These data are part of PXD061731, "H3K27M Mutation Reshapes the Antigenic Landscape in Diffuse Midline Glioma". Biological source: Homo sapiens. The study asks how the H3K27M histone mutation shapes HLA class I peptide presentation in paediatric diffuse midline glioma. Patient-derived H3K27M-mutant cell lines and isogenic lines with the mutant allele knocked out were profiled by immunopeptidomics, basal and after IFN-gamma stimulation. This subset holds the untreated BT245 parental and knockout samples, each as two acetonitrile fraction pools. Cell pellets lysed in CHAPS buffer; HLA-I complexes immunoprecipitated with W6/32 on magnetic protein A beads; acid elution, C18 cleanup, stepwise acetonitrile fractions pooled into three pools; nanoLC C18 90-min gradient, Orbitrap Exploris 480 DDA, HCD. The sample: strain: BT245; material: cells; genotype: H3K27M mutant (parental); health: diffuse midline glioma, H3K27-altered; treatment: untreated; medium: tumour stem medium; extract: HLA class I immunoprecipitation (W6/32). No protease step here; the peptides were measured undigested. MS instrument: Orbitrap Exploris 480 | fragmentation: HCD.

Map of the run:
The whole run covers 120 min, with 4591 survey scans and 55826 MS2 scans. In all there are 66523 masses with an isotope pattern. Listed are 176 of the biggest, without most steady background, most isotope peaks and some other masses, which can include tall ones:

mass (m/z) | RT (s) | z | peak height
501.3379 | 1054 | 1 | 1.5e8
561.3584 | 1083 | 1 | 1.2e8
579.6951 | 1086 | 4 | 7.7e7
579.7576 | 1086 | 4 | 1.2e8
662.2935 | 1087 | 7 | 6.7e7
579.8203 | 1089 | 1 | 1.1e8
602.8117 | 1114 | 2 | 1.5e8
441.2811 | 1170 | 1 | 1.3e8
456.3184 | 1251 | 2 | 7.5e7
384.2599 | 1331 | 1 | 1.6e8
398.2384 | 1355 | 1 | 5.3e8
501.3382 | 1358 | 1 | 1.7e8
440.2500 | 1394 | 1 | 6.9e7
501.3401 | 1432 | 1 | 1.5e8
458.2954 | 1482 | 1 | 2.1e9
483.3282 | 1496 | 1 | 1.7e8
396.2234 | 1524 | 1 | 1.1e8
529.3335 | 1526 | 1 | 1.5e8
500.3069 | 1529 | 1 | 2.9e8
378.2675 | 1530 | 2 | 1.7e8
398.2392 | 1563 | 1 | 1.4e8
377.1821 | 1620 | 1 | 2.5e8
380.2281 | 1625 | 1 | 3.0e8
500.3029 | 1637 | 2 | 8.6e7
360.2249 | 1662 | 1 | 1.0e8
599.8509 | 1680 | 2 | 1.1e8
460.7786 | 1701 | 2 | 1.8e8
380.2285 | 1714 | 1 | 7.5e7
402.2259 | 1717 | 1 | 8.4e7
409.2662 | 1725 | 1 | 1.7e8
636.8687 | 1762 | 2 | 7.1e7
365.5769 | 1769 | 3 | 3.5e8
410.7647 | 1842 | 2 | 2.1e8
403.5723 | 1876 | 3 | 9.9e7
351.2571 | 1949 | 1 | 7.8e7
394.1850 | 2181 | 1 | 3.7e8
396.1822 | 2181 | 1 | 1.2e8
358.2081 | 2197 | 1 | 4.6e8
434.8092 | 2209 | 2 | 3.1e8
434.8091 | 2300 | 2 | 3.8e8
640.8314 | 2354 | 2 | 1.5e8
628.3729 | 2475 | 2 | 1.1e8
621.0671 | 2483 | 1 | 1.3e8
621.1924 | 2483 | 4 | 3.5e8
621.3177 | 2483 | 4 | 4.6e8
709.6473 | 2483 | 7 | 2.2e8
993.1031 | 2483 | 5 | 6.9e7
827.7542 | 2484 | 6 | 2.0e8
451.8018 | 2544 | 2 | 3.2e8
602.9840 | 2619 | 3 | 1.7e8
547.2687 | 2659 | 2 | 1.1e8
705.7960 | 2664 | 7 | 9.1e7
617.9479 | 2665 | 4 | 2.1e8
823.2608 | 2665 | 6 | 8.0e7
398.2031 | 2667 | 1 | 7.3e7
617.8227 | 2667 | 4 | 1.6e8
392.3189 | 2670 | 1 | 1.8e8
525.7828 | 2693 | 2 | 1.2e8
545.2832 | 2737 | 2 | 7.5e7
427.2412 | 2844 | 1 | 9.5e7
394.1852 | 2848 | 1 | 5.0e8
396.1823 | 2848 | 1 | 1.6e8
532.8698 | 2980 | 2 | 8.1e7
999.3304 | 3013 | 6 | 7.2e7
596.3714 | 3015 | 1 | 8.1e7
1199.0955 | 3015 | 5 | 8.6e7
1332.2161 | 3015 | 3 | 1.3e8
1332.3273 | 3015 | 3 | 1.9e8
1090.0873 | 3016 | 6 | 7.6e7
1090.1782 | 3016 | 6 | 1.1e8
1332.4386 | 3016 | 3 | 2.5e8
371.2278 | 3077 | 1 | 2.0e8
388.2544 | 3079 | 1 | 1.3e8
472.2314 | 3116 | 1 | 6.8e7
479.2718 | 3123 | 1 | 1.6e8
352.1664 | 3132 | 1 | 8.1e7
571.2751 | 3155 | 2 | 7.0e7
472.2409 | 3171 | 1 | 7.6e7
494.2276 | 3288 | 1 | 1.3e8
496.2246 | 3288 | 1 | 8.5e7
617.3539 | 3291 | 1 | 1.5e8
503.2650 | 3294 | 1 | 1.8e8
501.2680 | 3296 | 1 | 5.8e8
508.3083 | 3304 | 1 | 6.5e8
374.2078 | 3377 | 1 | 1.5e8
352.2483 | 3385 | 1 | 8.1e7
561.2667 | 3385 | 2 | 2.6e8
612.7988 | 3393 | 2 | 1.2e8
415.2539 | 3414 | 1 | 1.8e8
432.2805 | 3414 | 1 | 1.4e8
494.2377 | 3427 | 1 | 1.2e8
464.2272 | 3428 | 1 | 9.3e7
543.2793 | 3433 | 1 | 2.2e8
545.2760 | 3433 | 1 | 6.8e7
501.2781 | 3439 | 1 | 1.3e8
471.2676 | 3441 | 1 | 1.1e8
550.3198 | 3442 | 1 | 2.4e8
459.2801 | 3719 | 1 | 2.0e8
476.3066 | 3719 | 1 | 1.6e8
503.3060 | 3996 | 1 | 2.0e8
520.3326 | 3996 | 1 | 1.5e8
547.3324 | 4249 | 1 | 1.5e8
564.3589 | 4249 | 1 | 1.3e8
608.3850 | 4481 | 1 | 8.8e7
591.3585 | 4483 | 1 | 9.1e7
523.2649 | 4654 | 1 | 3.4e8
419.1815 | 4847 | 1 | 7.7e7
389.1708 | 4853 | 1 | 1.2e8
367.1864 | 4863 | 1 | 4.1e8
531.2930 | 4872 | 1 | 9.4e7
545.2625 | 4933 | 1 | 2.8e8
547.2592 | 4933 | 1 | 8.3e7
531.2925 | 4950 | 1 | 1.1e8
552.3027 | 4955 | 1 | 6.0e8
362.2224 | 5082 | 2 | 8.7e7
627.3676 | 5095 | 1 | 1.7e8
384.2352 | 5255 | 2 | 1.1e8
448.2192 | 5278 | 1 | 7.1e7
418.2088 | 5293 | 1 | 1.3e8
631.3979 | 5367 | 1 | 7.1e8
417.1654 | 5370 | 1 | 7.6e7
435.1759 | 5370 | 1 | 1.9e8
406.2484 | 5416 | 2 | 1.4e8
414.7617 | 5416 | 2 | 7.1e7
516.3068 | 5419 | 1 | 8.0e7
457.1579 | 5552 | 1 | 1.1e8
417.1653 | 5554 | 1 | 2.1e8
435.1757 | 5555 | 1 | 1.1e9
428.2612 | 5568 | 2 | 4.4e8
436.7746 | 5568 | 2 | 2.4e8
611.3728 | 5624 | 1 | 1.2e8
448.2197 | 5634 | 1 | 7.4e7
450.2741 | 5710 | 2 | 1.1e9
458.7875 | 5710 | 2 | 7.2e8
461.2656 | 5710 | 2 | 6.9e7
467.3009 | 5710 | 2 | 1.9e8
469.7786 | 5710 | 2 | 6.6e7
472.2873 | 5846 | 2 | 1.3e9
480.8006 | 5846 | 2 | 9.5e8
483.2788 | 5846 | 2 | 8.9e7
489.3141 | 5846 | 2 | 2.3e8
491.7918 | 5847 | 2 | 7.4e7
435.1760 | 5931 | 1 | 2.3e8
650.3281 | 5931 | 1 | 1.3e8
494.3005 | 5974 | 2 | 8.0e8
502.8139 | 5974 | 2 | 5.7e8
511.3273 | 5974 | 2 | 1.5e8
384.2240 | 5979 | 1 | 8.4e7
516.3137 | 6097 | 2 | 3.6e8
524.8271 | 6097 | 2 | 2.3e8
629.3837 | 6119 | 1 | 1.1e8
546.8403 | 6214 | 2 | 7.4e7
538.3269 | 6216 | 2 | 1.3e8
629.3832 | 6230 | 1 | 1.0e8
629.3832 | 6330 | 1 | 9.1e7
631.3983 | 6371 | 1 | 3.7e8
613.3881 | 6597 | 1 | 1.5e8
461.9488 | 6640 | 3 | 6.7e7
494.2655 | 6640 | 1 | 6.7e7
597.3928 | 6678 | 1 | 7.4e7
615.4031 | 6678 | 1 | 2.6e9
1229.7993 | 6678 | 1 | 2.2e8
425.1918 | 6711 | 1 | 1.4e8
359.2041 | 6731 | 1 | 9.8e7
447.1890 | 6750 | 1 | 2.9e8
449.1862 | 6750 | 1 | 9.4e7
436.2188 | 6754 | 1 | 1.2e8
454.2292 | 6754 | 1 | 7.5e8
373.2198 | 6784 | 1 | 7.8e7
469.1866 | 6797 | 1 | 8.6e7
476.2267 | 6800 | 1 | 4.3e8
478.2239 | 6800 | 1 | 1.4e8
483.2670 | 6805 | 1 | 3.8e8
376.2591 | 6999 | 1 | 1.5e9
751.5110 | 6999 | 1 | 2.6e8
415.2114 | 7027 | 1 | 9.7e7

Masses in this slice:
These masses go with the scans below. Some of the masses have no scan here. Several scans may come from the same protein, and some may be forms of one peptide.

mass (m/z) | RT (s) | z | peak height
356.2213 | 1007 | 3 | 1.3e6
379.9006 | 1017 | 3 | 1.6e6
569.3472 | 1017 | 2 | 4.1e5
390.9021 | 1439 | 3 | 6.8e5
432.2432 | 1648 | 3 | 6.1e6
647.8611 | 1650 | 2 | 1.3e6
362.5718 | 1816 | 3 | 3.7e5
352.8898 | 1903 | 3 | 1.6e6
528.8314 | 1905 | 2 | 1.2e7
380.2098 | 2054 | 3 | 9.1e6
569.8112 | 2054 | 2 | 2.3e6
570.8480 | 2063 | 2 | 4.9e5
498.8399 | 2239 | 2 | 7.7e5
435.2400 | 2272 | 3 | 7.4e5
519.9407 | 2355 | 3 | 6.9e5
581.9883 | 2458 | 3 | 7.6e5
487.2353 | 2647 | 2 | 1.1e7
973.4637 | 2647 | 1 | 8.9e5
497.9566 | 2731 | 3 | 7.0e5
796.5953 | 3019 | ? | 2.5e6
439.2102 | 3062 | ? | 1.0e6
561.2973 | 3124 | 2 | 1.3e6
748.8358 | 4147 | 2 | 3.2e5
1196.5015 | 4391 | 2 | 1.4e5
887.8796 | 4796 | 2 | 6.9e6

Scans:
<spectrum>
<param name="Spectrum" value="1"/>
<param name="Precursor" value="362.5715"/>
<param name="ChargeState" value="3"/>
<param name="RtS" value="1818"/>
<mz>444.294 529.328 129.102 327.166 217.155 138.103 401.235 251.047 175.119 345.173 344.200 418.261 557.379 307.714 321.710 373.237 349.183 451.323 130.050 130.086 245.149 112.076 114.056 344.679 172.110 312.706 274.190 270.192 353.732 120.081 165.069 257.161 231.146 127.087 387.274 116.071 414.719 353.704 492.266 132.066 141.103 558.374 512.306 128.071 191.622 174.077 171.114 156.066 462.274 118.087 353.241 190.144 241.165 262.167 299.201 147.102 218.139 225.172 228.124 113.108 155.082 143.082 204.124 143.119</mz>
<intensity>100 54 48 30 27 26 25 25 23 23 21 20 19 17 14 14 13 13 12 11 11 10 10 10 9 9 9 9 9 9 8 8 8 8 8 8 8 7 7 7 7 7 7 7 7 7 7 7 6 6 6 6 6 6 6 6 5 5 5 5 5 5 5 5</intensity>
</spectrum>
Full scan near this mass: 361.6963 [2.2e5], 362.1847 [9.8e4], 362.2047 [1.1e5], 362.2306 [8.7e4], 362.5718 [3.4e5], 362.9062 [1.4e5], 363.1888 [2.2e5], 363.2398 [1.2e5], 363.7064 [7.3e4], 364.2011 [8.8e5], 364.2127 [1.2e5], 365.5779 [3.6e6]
Interpreted peaks: y4 (444.29), b4 (529.33), b3 (401.24), y1 (175.12), y5 (557.38), b5^2 (321.71), a3 (373.24), b5-H2O^2 (312.71), y2 (274.19), b2 (270.19), y2-NH3 (257.16), b2-NH3^2 (127.09), y3 (387.27), b4-NH3 (512.31)
Rank 1: RLMKIGIVR - near certain, 99%

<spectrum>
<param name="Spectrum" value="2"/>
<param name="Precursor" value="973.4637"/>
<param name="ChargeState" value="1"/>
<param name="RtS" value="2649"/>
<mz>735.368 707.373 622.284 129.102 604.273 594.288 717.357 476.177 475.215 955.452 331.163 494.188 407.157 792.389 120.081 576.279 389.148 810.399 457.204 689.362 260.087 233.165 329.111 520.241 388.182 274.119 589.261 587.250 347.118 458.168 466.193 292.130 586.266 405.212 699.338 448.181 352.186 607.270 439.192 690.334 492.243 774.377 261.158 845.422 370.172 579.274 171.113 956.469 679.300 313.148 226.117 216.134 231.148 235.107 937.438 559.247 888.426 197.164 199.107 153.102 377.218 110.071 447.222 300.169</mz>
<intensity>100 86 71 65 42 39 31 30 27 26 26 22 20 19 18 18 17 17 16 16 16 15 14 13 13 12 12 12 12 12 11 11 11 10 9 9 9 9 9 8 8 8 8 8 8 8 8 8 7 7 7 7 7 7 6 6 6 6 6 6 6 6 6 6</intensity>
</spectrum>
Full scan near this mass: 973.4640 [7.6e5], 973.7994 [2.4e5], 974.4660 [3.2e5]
Interpreted peaks: b7 (735.37), a7 (707.37), b6 (622.28), b6-H2O (604.27), a6 (594.29), b7-H2O (717.36), b5 (475.22), precursor-H2O (955.45), b3 (331.16), internal-DGSF (407.16), b8 (792.39), imm. F (120.08), b5-H2O (457.20), internal-SDG (260.09), b4 (388.18), internal-GSF-H2O (274.12), internal-SDGS (347.12), internal-GSF (292.13), internal-GSFI (405.21), y3 (352.19), b8-H2O (774.38), b4-H2O (370.17), b2 (216.13), a5 (447.22)
Rank 1: KSDGSFIGY - near certain, 99%

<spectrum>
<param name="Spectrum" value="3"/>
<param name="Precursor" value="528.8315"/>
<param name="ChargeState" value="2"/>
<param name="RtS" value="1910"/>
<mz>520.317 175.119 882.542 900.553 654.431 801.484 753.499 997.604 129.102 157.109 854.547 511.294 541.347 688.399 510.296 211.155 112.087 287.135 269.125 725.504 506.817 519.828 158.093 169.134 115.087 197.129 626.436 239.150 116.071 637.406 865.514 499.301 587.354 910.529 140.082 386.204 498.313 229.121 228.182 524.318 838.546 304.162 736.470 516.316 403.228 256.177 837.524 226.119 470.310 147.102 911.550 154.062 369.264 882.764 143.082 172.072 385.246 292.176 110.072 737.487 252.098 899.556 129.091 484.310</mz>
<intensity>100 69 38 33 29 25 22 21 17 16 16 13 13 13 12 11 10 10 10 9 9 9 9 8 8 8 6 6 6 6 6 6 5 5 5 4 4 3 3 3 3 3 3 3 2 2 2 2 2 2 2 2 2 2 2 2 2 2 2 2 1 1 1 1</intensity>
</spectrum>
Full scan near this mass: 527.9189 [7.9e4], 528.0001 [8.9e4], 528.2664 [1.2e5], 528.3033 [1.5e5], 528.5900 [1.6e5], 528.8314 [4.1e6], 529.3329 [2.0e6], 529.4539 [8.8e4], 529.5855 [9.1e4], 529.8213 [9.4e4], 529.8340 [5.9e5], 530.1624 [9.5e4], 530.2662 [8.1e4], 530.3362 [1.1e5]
Interpreted peaks: precursor-NH3^2 (520.32), y1 (175.12), b8 (882.54), y8 (900.55), b6 (654.43), y7 (801.48), b7 (753.50), y1-H2O (157.11), a8 (854.55), b5 (541.35), y6 (688.40), imm. R-NH3 (112.09), y2-NH3 (287.14), a7 (725.50), precursor-H2O^2 (519.83), y1-NH3 (158.09), a6 (626.44), b2-NH3 (239.15), b6-NH3 (637.41), b8-NH3 (865.51), y5 (587.35), y3-NH3 (386.20), internal-VE (229.12), a2 (228.18), b5-NH3 (524.32), y2 (304.16), b7-NH3 (736.47), y4 (516.32), y3 (403.23), b2 (256.18), b4 (470.31), b3 (369.26), internal-VITA (385.25)
Rank 1: RVITALVER - near certain, 99%

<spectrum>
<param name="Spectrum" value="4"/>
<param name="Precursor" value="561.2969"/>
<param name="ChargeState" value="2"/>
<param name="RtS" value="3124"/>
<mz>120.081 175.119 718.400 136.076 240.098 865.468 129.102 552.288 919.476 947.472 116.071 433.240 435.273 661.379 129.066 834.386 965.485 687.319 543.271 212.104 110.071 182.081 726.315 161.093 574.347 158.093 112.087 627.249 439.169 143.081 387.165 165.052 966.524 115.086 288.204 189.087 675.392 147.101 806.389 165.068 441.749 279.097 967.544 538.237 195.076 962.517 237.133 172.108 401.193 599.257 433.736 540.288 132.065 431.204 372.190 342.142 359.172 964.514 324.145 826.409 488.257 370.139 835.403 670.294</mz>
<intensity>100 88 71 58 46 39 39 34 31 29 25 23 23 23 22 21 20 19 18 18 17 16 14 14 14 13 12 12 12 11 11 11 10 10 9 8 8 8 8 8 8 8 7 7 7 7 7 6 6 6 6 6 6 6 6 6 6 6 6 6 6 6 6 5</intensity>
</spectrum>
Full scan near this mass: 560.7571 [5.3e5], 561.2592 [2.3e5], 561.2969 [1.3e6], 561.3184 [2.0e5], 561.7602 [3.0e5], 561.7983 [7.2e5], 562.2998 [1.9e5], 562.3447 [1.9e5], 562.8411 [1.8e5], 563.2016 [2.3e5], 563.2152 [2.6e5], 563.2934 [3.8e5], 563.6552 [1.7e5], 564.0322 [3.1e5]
Interpreted peaks: imm. F (120.08), y1 (175.12), y6-NH3 (718.40), b2 (240.10), y7-NH3 (865.47), precursor-H2O^2 (552.29), a8 (919.48), b8 (947.47), y7-NH3^2 (433.24), y3 (435.27), y5-NH3 (661.38), b7 (834.39), b6 (687.32), a2 (212.10), y4-NH3 (574.35), y1-NH3 (158.09), imm. R-NH3 (112.09), b3 (387.17), y2 (288.20), a7 (806.39), y7^2 (441.75), a3 (359.17), b3-NH3 (370.14), b6-NH3 (670.29)
Rank 1: (pyro)-QQFGSRFLR - near certain, 99%

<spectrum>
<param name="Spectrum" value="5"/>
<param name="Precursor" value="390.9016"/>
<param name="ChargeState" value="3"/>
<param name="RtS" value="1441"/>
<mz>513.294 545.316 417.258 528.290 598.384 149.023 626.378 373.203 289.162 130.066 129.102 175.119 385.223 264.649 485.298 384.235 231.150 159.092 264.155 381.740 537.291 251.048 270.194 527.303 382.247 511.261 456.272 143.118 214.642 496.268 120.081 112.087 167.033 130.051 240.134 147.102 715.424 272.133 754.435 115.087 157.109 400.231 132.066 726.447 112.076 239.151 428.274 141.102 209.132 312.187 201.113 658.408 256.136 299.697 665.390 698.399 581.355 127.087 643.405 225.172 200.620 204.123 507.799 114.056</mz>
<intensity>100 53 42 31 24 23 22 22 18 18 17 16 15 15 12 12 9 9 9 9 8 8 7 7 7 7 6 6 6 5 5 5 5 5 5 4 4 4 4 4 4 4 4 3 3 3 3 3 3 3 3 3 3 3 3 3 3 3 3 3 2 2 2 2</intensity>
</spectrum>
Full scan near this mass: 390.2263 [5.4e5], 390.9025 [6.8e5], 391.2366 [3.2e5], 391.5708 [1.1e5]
Interpreted peaks: b4 (513.29), y4 (545.32), y3 (417.26), y4-NH3 (528.29), a5 (598.38), b5 (626.38), y2 (289.16), y1 (175.12), precursor-NH3^3 (385.22), y4-NH3^2 (264.65), a4 (485.30), imm. W (159.09), b2 (270.19), y4-H2O (527.30), b3 (456.27), b4-NH3 (496.27), imm. R-NH3 (112.09), y6 (715.42), y2-NH3 (272.13), b6 (754.44), y1-H2O (157.11), y3-NH3 (400.23), a6 (726.45), a3 (428.27), y3^2 (209.13), y5 (658.41), y6-NH3 (698.40), b2-NH3^2 (127.09), y3-NH3^2 (200.62), y8^2 (507.80)
Rank 1: RLWGIQKNR - near certain, 99%

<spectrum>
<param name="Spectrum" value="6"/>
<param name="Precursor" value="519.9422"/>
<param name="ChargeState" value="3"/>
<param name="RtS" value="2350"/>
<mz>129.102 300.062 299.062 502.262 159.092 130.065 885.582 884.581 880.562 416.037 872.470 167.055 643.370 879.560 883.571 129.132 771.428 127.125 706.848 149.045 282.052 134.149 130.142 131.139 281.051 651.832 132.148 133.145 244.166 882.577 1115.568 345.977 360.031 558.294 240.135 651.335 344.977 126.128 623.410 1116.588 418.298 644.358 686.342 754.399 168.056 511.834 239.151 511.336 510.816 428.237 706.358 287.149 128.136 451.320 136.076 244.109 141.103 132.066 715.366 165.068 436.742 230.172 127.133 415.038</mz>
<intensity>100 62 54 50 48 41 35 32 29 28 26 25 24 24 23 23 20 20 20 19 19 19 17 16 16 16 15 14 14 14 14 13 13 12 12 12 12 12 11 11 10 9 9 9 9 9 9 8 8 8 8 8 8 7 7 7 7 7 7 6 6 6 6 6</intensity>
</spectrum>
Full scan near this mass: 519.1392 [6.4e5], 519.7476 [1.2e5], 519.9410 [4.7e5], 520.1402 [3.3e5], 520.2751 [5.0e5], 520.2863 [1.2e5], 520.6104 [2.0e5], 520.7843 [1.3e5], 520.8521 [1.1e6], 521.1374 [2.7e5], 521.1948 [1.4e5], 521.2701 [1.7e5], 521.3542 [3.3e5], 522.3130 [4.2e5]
Interpreted peaks: y1-H2O (129.10), imm. W (159.09), y7 (872.47), y5 (643.37), y6 (771.43), y11-NH3^2 (706.85), y10^2 iso1 (651.83), y2 (244.17), y9 (1115.57), y9^2 (558.29), b2-NH3 (240.14), y10^2 (651.34), b5 (686.34), y6-NH3 (754.40), b2-H2O (239.15), b11^2 (706.36), y11^2 (715.37), y7^2 (436.74)
Rank 1: KQWGWTQGRWPK - near certain, 99%

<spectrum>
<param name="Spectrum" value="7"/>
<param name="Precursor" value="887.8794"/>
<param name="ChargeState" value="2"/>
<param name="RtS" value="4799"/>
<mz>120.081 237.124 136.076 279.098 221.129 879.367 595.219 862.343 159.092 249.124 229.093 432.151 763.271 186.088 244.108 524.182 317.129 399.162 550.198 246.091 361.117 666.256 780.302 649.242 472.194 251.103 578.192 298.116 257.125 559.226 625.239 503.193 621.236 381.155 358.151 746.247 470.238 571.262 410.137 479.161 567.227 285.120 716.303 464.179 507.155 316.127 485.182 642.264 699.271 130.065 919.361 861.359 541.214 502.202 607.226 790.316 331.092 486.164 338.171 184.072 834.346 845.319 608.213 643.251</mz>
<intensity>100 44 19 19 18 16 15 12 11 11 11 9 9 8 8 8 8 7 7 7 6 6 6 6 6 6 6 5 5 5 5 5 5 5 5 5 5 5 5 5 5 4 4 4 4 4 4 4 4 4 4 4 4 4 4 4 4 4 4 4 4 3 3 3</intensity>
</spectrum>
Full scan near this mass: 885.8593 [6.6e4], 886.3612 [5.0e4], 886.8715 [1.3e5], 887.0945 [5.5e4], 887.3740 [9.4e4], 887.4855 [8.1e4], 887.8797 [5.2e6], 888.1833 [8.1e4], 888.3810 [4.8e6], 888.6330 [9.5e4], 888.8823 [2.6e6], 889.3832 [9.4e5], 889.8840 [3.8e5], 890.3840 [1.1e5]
Interpreted peaks: imm. F (120.08), y2 (237.12), imm. Y (136.08), b2 (279.10), internal-TF-CO (221.13), b8 (879.37), b5 (595.22), b8-NH3 (862.34), imm. W (159.09), internal-TF (249.12), internal-NN (229.09), b7-NH3 (763.27), internal-NA (186.09), internal-GW (244.11), b4 (524.18), internal-MNA (317.13), internal-MN (246.09), internal-DMN (361.12), b6 (666.26), b7 (780.30), internal-GWNN (472.19), a2 (251.10), b5-NH3 (578.19), internal-NNS-H2O (298.12), internal-NAA (257.13), internal-GWN (358.15), b3 (410.14), a5 (567.23), b4-NH3 (507.16), internal-NNS (316.13), b9-NH3 (919.36), b8-H2O (861.36), internal-WNNS (502.20), y3 (338.17)
Rank 1: YDMNAANVGWNNSTFA - near certain, 99%

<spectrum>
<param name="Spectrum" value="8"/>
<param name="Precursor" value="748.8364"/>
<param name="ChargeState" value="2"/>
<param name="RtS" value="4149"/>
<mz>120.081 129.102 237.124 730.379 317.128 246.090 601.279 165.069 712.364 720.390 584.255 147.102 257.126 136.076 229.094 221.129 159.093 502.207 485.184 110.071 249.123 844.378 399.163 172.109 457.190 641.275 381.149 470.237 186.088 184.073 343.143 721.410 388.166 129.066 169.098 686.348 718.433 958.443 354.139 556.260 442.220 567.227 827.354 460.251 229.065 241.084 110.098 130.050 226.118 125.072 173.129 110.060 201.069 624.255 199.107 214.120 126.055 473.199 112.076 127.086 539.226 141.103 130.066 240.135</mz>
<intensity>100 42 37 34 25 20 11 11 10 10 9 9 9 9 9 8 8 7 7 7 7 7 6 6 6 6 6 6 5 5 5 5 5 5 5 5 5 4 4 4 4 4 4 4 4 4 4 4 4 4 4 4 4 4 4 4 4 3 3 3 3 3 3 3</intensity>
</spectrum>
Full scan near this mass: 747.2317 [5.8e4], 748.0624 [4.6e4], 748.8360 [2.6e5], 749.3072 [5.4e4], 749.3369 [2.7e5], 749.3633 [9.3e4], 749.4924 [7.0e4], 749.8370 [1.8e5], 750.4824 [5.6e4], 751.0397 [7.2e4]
Against scan 7, the neutral mass is about 278.09 Da lighter. The peaks in common include that scan's y2. Shifted by that mass: that scan's b4 to 246.09 (b2 here), b5 to 317.13 (b3 here), b6 to 388.17 (b4 here), b7 to 502.21 (b5 here), b8 to 601.28 (b6 here).
Interpreted peaks: imm. F (120.08), y2 (237.12), b3 (317.13), b2 (246.09), b6 (601.28), b6-NH3 (584.26), internal-NAA (257.13), internal-NN (229.09), internal-TF-CO (221.13), imm. W (159.09), b5 (502.21), b5-NH3 (485.18), internal-TF (249.12), b8 (844.38), b7-NH3 (641.28), internal-NA (186.09), b4 (388.17), b8-NH3 (827.35), b2-NH3 (229.07), internal-NV (214.12)
Rank 1: MNAANVGWNNSTFA - near certain, 99%

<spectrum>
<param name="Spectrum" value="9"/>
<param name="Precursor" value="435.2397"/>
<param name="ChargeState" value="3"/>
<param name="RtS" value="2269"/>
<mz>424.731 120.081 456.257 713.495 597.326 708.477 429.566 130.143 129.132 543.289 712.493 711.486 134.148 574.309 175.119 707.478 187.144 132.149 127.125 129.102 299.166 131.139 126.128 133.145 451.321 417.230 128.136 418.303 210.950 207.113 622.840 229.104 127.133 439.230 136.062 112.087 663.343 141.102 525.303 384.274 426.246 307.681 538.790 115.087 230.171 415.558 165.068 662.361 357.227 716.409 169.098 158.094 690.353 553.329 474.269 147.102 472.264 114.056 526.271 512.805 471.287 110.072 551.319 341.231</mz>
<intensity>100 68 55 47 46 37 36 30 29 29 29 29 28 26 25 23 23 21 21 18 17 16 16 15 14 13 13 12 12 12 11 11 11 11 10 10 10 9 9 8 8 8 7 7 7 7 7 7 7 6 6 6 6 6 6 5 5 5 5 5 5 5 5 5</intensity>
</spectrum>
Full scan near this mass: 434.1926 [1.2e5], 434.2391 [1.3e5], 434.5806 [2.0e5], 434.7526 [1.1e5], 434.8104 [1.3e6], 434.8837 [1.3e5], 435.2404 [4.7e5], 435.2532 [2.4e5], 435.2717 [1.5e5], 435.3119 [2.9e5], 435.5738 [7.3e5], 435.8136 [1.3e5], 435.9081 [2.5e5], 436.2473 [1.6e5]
Interpreted peaks: y6^2 (424.73), imm. F (120.08), b4 (456.26), y4-NH3 (597.33), precursor-NH3^3 (429.57), b5 (543.29), y9^2 (574.31), y1 (175.12), y4-NH3^2 (299.17), b4-NH3 (439.23), imm. R-NH3 (112.09), y4^2 (307.68), y8^2 (538.79), a6 (662.36), y1-NH3 (158.09), b6 (690.35), b8^2 (472.26), b5-NH3 (526.27), b3 (341.23)
Rank 1: RAIDSFPRWR - near certain, 99%

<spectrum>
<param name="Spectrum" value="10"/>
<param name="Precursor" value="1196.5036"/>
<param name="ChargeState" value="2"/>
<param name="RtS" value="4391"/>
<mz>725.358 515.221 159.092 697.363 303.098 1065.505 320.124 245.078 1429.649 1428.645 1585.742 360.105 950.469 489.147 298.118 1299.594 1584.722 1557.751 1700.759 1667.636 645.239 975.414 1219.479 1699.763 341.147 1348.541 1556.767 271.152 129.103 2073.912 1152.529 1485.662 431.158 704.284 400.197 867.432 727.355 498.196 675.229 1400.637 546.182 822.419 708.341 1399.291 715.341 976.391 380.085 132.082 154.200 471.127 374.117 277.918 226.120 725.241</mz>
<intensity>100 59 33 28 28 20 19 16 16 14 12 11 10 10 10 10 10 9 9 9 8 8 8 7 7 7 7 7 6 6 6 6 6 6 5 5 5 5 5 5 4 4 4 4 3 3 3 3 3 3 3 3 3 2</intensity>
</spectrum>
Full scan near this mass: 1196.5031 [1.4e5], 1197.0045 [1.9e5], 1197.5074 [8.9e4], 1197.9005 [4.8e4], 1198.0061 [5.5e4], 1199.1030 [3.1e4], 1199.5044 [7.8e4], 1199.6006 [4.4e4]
Interpreted peaks: b6 (725.36), b4 (515.22), imm. W (159.09), a6 (697.36), b9 (1065.51), y2 (320.12), internal-ED (245.08), b12 iso1 (1429.65), b12 (1428.65), internal-DED (360.11), b8 (950.47), internal-DEDE (489.15), b11 (1299.59), b14 (1584.72), b15 iso1 (1700.76), y14 (1667.64), b15 (1699.76), internal-PQD (341.15), b2 (271.15), b10 (1152.53), b13 (1485.66), y3-H2O (431.16), b3 (400.20), b4-NH3 (498.20), y5-H2O (675.23), a12 (1400.64), y4-H2O (546.18), b7 (822.42), b6-NH3 (708.34), internal-EDE (374.12), internal-PQ (226.12)
Rank 1: NREDPLPQDSFEGVDEDEWD - near certain, 99%

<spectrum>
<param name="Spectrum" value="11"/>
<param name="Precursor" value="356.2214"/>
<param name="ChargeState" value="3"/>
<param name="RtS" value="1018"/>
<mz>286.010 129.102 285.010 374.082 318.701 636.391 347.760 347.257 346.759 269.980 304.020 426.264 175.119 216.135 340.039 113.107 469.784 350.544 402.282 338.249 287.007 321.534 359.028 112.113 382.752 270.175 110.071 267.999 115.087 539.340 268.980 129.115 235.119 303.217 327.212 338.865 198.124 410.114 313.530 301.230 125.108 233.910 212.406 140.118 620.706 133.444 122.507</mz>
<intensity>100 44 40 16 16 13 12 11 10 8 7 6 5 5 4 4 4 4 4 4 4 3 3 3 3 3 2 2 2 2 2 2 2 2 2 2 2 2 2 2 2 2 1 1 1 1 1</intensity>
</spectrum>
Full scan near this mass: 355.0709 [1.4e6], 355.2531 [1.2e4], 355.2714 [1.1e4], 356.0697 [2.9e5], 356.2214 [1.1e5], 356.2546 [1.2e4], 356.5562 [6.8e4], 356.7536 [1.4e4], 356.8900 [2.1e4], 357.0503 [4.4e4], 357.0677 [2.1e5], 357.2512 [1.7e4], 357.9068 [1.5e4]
Interpreted peaks: y5^2 (318.70), y5 (636.39), y7^2 (426.26), y1 (175.12), b2 (216.14), precursor-NH3^3 (350.54), y3 (402.28), y6^2 (382.75), y4^2 (270.18), imm. H (110.07), y4 (539.34), imm. R (129.12), y2 (303.22), y8^3 (327.21), b2-H2O (198.12)
Rank 1: SKSKPHVKR - near certain, 98%

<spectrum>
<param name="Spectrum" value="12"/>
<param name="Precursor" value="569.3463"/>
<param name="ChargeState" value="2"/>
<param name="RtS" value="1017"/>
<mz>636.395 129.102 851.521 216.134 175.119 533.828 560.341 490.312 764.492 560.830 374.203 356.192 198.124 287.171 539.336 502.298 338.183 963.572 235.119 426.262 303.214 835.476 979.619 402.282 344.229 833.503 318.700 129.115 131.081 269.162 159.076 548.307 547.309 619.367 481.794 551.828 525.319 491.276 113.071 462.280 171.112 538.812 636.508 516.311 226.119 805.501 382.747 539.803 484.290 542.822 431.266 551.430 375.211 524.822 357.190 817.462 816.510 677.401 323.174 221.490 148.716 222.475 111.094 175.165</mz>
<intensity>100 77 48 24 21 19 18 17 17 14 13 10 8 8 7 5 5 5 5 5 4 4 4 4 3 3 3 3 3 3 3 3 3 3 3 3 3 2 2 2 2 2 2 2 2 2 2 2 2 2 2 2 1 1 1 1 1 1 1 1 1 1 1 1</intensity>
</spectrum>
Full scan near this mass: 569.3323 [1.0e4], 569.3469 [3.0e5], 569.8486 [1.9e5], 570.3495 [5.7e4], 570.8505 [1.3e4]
Against scan 11, the neutral mass is about 71.04 Da heavier. Recurring here: that scan's y1, y2, y3, y4, y5, y5^2, y6^2 and y7^2. Moved by the same mass: scan 11's b2 to 287.17 (b3 here).
Interpreted peaks: y5 (636.40), y7 (851.52), internal-SK (216.13), y1 (175.12), y9^2 (533.83), precursor-H2O^2 (560.34), y8^2 (490.31), y6 (764.49), precursor-NH3^2 (560.83), b4 (374.20), b4-H2O (356.19), internal-SK-H2O (198.12), b3 (287.17), y4 (539.34), b5 (502.30), b9 (963.57), internal-PH (235.12), y7^2 (426.26), y2 (303.21), b8 (835.48), y8 (979.62), y3 (402.28), internal-KSK (344.23), y7-H2O (833.50), y5^2 (318.70), imm. R (129.12), a2 (131.08), b3-H2O (269.16), b2 (159.08), y5-NH3 (619.37), y8-NH3^2 (481.79), y9-NH3^2 (525.32), internal-KPHV (462.28), y6^2 (382.75), b5-H2O (484.29), y9-H2O^2 (524.82), b8-H2O (817.46)
Rank 1: ASKSKPHVKR - near certain, 99%

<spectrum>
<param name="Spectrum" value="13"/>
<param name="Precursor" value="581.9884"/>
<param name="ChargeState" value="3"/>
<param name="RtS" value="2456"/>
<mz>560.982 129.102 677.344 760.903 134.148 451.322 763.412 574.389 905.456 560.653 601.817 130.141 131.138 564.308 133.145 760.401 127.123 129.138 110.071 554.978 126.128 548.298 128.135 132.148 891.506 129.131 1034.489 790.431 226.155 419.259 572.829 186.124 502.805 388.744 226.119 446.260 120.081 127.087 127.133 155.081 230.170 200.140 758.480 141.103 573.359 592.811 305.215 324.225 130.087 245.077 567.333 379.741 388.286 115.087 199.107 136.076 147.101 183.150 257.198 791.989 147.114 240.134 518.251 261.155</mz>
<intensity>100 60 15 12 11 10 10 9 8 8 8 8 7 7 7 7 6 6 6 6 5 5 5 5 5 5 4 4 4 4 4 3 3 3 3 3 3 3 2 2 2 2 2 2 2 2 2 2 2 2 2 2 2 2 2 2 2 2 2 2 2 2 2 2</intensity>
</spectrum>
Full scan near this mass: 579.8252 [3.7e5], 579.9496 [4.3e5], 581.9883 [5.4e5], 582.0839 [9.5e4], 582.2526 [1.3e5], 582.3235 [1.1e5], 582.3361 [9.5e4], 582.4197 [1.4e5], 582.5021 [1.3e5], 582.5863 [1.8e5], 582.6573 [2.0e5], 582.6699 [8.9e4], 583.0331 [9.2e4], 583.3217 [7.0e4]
Interpreted peaks: no assignments
Rank 1: none found

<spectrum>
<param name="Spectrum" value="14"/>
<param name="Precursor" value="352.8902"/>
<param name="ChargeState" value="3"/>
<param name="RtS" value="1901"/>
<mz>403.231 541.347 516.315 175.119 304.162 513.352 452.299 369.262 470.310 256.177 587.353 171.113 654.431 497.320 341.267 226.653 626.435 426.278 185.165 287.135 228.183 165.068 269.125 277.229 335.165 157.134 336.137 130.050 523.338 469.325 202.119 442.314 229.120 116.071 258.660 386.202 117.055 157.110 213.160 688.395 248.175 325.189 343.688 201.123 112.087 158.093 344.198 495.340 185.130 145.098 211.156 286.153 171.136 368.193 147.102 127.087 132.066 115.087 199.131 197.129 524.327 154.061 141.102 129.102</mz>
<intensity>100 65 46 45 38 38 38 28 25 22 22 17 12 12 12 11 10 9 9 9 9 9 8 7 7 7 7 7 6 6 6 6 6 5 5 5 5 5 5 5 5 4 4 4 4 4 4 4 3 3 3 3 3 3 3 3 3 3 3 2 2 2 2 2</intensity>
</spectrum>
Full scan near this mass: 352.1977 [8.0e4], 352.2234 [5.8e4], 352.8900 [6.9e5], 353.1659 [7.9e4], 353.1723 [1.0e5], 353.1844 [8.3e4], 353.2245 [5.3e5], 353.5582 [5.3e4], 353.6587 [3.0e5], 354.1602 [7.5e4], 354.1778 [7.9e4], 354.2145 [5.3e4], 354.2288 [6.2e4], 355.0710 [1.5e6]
The same neutral mass as scan 3, in a different charge state and at about the same time. Recurring here: scan 3's b5, b6, y1, y2, y3, y4, y5 and y6.
Interpreted peaks: y3 (403.23), b5 (541.35), y4 (516.32), y1 (175.12), y2 (304.16), a5 (513.35), b4-H2O (452.30), b3 (369.26), b4 (470.31), b2 (256.18), y5 (587.35), b6 (654.43), a3 (341.27), b4-H2O^2 (226.65), a6 (626.44), internal-VI-CO (185.17), y2-NH3 (287.14), a2 (228.18), internal-AL-CO (157.13), b5-H2O (523.34), y3^2 (202.12), a4 (442.31), internal-VE (229.12), y4^2 (258.66), y3-NH3 (386.20), y1-H2O (157.11), internal-VI (213.16), y6 (688.40), internal-VE-CO (201.12), imm. R-NH3 (112.09), y1-NH3 (158.09), internal-AL (185.13), y2-H2O (286.15)
Rank 1: RVITALVER - near certain, 99%

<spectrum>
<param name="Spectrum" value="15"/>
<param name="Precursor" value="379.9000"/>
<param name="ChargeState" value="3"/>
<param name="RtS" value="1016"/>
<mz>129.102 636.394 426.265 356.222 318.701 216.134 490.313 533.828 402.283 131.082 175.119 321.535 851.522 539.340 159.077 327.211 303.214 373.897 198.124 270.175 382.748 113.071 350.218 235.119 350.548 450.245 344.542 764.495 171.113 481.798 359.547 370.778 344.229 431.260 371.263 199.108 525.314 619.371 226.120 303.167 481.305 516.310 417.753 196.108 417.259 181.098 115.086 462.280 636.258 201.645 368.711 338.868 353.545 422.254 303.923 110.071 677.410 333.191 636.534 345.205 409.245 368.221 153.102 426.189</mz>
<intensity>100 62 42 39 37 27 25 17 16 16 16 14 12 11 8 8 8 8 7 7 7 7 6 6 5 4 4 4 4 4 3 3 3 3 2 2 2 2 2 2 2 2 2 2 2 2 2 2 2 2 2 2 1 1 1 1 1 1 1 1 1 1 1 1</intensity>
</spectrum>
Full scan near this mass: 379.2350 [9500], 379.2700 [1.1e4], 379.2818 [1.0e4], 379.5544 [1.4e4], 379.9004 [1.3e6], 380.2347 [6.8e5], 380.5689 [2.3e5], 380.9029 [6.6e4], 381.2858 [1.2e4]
The same neutral mass as scan 12, in a different charge state and at about the same time. The peaks in common include scan 12's y5, y5^2, y6, y6^2, y7, y7^2, y8^2 and y9^2.
Interpreted peaks: y5 (636.39), y7^2 (426.27), y9^3 (356.22), y5^2 (318.70), internal-SK (216.13), y8^2 (490.31), y9^2 (533.83), y3 (402.28), a2 (131.08), y1 (175.12), y7 (851.52), y4 (539.34), b2 (159.08), y8^3 (327.21), y2 (303.21), precursor-H2O^3 (373.90), internal-SK-H2O (198.12), y4^2 (270.18), y6^2 (382.75), internal-PH (235.12), internal-SKPH (450.25), y6 (764.50), y8-NH3^2 (481.80), internal-KSK (344.23), internal-SKSK (431.26), y9-NH3^2 (525.31), y5-NH3 (619.37), internal-SKS (303.17), y8-H2O^2 (481.31), y7-NH3^2 (417.75), y7-H2O^2 (417.26), internal-KPHV (462.28), y3^2 (201.65), b7^2 (368.71), imm. H (110.07)
Rank 1: ASKSKPHVKR - near certain, 99%

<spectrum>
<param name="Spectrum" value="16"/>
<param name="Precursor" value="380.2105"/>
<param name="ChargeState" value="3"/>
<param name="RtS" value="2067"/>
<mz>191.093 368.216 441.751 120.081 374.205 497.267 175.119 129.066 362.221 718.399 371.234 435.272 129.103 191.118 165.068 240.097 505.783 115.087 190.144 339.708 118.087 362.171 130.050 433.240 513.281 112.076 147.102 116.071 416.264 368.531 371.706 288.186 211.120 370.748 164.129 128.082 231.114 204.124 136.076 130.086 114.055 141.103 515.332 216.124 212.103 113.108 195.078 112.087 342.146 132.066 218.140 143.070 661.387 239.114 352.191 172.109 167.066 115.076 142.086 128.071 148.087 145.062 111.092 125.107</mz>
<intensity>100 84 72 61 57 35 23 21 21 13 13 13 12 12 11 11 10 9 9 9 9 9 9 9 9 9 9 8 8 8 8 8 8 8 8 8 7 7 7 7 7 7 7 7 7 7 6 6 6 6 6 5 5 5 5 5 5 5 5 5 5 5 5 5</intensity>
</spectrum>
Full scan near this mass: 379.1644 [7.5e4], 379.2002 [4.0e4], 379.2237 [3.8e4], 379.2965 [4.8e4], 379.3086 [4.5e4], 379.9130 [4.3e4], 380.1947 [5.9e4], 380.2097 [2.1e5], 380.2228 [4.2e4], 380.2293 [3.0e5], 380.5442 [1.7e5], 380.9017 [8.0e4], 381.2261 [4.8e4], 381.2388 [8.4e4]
Compared with scan 4, this peptide measures about 17.03 Da heavier. The peaks in common include that scan's y1, y3 and y7^2.
Interpreted peaks: y6^2 (368.22), y7^2 (441.75), imm. F (120.08), precursor-H2O^3 (374.21), y8-NH3^2 (497.27), y1 (175.12), y6-NH3 (718.40), y3 (435.27), b2-NH3 (240.10), y8^2 (505.78), y5^2 (339.71), y7-NH3^2 (433.24), imm. R-NH3 (112.09), y3^2 (218.14), b2-H2O (239.11), internal-GS (145.06)
Rank 1: QQFGSRFLR - near certain, 99%

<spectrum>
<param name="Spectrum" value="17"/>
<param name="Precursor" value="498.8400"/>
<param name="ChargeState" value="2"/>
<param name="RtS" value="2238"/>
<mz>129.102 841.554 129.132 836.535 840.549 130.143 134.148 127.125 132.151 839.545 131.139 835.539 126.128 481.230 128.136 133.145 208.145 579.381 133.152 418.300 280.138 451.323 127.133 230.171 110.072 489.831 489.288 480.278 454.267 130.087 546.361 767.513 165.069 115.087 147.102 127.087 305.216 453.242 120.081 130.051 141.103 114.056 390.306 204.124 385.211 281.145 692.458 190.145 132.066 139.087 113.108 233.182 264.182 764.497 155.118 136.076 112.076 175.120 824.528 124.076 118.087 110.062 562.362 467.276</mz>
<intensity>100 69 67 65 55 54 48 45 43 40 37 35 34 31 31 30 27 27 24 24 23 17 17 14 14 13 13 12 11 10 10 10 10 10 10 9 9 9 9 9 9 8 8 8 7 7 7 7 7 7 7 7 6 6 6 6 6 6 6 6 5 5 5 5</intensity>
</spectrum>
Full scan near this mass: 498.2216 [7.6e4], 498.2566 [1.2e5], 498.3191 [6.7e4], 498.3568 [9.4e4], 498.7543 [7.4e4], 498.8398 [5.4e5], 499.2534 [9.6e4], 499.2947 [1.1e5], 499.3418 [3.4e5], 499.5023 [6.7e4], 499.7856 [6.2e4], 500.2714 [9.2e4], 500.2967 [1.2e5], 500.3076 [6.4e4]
Interpreted peaks: no assignments
Rank 1: no confident match

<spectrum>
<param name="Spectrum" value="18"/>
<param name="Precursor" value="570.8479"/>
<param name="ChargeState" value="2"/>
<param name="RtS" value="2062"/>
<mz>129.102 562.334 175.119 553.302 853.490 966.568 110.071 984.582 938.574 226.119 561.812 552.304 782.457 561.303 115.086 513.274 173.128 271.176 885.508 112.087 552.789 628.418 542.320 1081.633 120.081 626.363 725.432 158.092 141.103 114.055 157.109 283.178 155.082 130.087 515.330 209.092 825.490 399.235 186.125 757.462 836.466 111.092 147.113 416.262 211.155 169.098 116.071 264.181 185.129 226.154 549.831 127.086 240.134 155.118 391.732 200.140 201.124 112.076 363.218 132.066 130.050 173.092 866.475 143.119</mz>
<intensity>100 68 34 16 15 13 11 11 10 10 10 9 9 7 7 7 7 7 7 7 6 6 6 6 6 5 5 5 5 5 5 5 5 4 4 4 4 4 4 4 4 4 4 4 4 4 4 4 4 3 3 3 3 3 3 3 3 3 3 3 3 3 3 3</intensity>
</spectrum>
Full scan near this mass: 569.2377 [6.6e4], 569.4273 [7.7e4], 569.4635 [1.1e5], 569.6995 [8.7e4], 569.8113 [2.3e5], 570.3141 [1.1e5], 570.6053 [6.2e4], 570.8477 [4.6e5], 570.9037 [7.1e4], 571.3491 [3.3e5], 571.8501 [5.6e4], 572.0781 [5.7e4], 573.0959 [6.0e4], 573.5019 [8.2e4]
Interpreted peaks: precursor-NH3^2 (562.33), y1 (175.12), b8 (853.49), b9 (966.57), y9 (984.58), a9 (938.57), b7 (782.46), b4 (513.27), y2-NH3 (271.18), y8 (885.51), imm. R-NH3 (112.09), y6 (628.42), b5 (626.36), b6 (725.43), y1-NH3 (158.09), y1-H2O (157.11), y5 (515.33), a8 (825.49), y4-NH3 (399.24), y7 (757.46), b8-NH3 (836.47), y4 (416.26), internal-AL (185.13), b7^2 (391.73), b6^2 (363.22)
Rank 1: RVQEIVGALR - near certain, 99%

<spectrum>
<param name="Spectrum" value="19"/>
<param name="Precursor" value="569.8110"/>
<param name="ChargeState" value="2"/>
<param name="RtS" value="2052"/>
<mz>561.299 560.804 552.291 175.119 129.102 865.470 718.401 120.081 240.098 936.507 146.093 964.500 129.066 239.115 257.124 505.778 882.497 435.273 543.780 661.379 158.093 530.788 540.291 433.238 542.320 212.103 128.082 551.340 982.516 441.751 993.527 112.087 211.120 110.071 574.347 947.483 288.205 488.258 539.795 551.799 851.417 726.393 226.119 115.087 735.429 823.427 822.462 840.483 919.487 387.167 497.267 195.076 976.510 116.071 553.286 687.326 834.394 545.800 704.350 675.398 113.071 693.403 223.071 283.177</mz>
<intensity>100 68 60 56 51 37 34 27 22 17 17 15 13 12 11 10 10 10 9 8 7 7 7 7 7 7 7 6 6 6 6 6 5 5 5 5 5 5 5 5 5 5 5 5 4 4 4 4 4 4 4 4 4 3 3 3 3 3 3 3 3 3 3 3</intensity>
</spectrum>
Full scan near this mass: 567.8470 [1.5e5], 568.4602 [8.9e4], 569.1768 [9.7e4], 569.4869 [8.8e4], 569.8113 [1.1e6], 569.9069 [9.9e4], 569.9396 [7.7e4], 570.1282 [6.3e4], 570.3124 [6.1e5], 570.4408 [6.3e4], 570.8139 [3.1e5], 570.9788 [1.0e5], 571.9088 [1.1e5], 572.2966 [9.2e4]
Same neutral mass as scan 16, in a different charge state and at about the same time. Shared peaks include that scan's y1, y3, y7^2 and y8^2.
Interpreted peaks: precursor-NH3^2 (561.30), precursor-H2O^2 (560.80), y1 (175.12), y7-NH3 (865.47), y6-NH3 (718.40), imm. F (120.08), b2-NH3 (240.10), a8 (936.51), b8 (964.50), b2-H2O (239.12), b2 (257.12), y8^2 (505.78), y7 (882.50), y3 (435.27), y5-NH3 (661.38), y1-NH3 (158.09), y7-NH3^2 (433.24), y7^2 (441.75), y8-NH3 (993.53), imm. R-NH3 (112.09), y4-NH3 (574.35), b8-NH3 (947.48), y2 (288.21), b7 (851.42), y6 (735.43), a7 (823.43), b3-NH3 (387.17), y8-NH3^2 (497.27), b6-NH3 (687.33), b7-NH3 (834.39), b6 (704.35)
Rank 1: QQFGSRFLR - near certain, 99%

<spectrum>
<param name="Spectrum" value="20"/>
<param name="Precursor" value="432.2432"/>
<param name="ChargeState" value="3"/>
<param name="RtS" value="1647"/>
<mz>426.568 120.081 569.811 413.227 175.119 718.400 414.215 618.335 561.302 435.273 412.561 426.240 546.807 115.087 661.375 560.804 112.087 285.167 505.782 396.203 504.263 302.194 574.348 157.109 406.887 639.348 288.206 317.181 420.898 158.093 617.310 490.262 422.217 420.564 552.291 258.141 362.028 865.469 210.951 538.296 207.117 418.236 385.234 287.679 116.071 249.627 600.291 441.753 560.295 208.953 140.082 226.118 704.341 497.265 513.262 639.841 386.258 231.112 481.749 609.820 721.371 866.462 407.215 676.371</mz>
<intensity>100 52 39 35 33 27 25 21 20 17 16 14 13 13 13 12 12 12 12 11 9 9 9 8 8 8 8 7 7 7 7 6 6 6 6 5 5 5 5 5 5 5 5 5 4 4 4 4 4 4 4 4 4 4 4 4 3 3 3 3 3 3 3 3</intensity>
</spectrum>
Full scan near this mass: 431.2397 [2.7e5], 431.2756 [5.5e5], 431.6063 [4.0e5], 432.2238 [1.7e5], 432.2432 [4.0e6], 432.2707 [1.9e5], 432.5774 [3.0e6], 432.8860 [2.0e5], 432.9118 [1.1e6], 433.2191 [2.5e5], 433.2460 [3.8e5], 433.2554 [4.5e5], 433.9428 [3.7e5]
Compared with scan 16, this peptide measures about 156.10 Da heavier. Recurring here: that scan's y1, y3, y7^2 and y8^2.
Interpreted peaks: precursor-NH3^3 (426.57), imm. F (120.08), y9^2 (569.81), b3 (413.23), y1 (175.12), y6-NH3 (718.40), y9-NH3^2 (561.30), y3 (435.27), precursor-H2O^3 (426.24), y5-NH3 (661.38), b9^2 (560.80), imm. R-NH3 (112.09), b2 (285.17), y8^2 (505.78), b3-NH3 (396.20), b8^2 (504.26), y4-NH3 (574.35), y1-H2O (157.11), y2 (288.21), y1-NH3 (158.09), b7-NH3^2 (422.22), b9-NH3^2 (552.29), y7-NH3 (865.47), b3^2 (207.12), a3 (385.23), y4-NH3^2 (287.68), b5-NH3 (600.29), y7^2 (441.75), b4 (560.30), y8-NH3^2 (497.27)
Rank 1: RQQFGSRFLR - near certain, 99%

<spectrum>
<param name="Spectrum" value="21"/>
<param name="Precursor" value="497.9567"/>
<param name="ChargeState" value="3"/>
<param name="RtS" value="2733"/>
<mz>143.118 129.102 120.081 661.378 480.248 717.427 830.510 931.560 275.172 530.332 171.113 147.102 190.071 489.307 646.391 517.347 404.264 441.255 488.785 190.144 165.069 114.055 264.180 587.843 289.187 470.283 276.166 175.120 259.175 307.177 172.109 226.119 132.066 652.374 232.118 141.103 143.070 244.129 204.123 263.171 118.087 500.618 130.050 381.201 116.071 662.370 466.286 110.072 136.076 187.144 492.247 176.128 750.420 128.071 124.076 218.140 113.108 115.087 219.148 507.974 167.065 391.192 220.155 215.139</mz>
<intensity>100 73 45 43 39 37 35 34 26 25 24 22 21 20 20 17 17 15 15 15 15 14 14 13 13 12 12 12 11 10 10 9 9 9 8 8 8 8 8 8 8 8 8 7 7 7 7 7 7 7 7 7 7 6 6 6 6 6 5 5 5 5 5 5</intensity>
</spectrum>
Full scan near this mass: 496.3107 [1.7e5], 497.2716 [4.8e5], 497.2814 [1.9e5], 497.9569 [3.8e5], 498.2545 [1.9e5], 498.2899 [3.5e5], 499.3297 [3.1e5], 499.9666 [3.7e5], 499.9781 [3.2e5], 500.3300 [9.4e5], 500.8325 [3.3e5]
Interpreted peaks: a2 (143.12), imm. F (120.08), y11^2 (661.38), y6 (717.43), y7 (830.51), y8 (931.56), y9^2 (530.33), b2 (171.11), y5 (646.39), y4 (517.35), y3 (404.26), y11^3 (441.26), y10^2 (587.84), y2 (276.17), y1 (175.12), y4^2 (259.18), y11-H2O^2 (652.37), internal-DK (244.13), y8^2 (466.29), internal-TL-CO (187.14), internal-FDKT (492.25), internal-TL (215.14)
Rank 1: AVFDKTLAELKTR - near certain, 99%

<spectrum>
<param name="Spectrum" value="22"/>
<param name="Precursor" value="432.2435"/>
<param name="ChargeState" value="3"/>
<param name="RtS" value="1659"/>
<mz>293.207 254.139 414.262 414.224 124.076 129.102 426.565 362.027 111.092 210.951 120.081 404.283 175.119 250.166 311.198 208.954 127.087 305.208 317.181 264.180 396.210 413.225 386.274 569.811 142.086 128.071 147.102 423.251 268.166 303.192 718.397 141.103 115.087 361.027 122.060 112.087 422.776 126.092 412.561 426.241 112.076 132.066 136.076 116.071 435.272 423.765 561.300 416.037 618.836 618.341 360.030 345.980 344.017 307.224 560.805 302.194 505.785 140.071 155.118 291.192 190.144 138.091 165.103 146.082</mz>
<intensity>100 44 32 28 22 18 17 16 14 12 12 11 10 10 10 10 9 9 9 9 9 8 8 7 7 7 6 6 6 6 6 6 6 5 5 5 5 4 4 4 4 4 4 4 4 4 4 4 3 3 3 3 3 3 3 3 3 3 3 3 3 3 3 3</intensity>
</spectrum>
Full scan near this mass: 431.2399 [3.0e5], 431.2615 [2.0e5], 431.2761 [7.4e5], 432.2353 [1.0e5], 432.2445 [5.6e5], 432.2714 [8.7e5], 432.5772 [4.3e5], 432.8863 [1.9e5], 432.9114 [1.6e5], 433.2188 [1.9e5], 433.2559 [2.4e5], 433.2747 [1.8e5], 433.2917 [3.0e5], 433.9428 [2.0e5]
Same precursor as scan 20 and at about the same time. Recurring here: that scan's b3, b9^2, y1, y3, y8^2 and y9^2.
Interpreted peaks: precursor-NH3^3 (426.57), imm. F (120.08), y1 (175.12), b3 (413.23), y9^2 (569.81), y6-NH3 (718.40), imm. R-NH3 (112.09), precursor-H2O^3 (426.24), y3 (435.27), y9-NH3^2 (561.30), b9^2 (560.81), y8^2 (505.79)
Rank 1: RQQFGSRFLR - very likely, 90%

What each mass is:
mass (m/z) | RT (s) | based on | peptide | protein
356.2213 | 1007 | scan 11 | SKSKPHVKR | SOX10
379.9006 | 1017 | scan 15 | ASKSKPHVKR | SOX10
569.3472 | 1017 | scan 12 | ASKSKPHVKR | SOX10
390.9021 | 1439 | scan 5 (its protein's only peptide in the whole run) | RLWGIQKNR | ETV4 (rests on one peptide)
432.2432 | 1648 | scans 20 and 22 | RQQFGSRFLR | METTL2A
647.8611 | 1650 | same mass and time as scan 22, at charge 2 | RQQFGSRFLR | METTL2A
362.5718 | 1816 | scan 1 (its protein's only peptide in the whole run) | RLMKIGIVR | PCNX4 (rests on one peptide)
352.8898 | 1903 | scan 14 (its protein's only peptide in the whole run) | RVITALVER | KIF11 (rests on one peptide)
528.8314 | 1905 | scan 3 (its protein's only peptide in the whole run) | RVITALVER | KIF11 (rests on one peptide)
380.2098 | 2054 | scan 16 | QQFGSRFLR | METTL2A
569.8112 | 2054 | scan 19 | QQFGSRFLR | METTL2A
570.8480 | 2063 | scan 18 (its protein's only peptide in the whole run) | RVQEIVGALR | NT5C3B (rests on one peptide)
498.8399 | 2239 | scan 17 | unknown | -
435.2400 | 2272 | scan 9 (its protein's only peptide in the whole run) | RAIDSFPRWR | NALCN (rests on one peptide)
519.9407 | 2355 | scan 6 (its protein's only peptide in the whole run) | KQWGWTQGRWPK | RPL17 (rests on one peptide)
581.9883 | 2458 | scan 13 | unknown | -
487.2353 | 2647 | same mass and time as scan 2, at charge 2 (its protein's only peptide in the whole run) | KSDGSFIGY | AKT2 (rests on one peptide)
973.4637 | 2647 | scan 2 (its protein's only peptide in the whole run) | KSDGSFIGY | AKT2 (rests on one peptide)
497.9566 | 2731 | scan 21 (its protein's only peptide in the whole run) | AVFDKTLAELKTR | ATF7IP (rests on one peptide)
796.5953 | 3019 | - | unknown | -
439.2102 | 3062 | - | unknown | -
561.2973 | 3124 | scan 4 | (pyro)-QQFGSRFLR | METTL2A
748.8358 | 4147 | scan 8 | MNAANVGWNNSTFA | MIF
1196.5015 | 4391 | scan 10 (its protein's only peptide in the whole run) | NREDPLPQDSFEGVDEDEWD | CORO7 (rests on one peptide)
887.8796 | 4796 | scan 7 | YDMNAANVGWNNSTFA | MIF

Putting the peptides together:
- Scans 4, 16, 19, 20 and 22: 2 peptides of tRNA N(3)-cytidine methyltransferase METTL2A (METTL2A, Q96IZ6). These scans cover residues 17-26 of its 378 residues.
- Scans 7 and 8: 2 peptides of Macrophage migration inhibitory factor (MIF, P14174). These scans cover residues 100-115 of its 115 residues.
- Scans 11, 12 and 15: 2 peptides of Transcription factor SOX-10 (SOX10, P56693). These scans cover residues 97-106 of its 466 residues.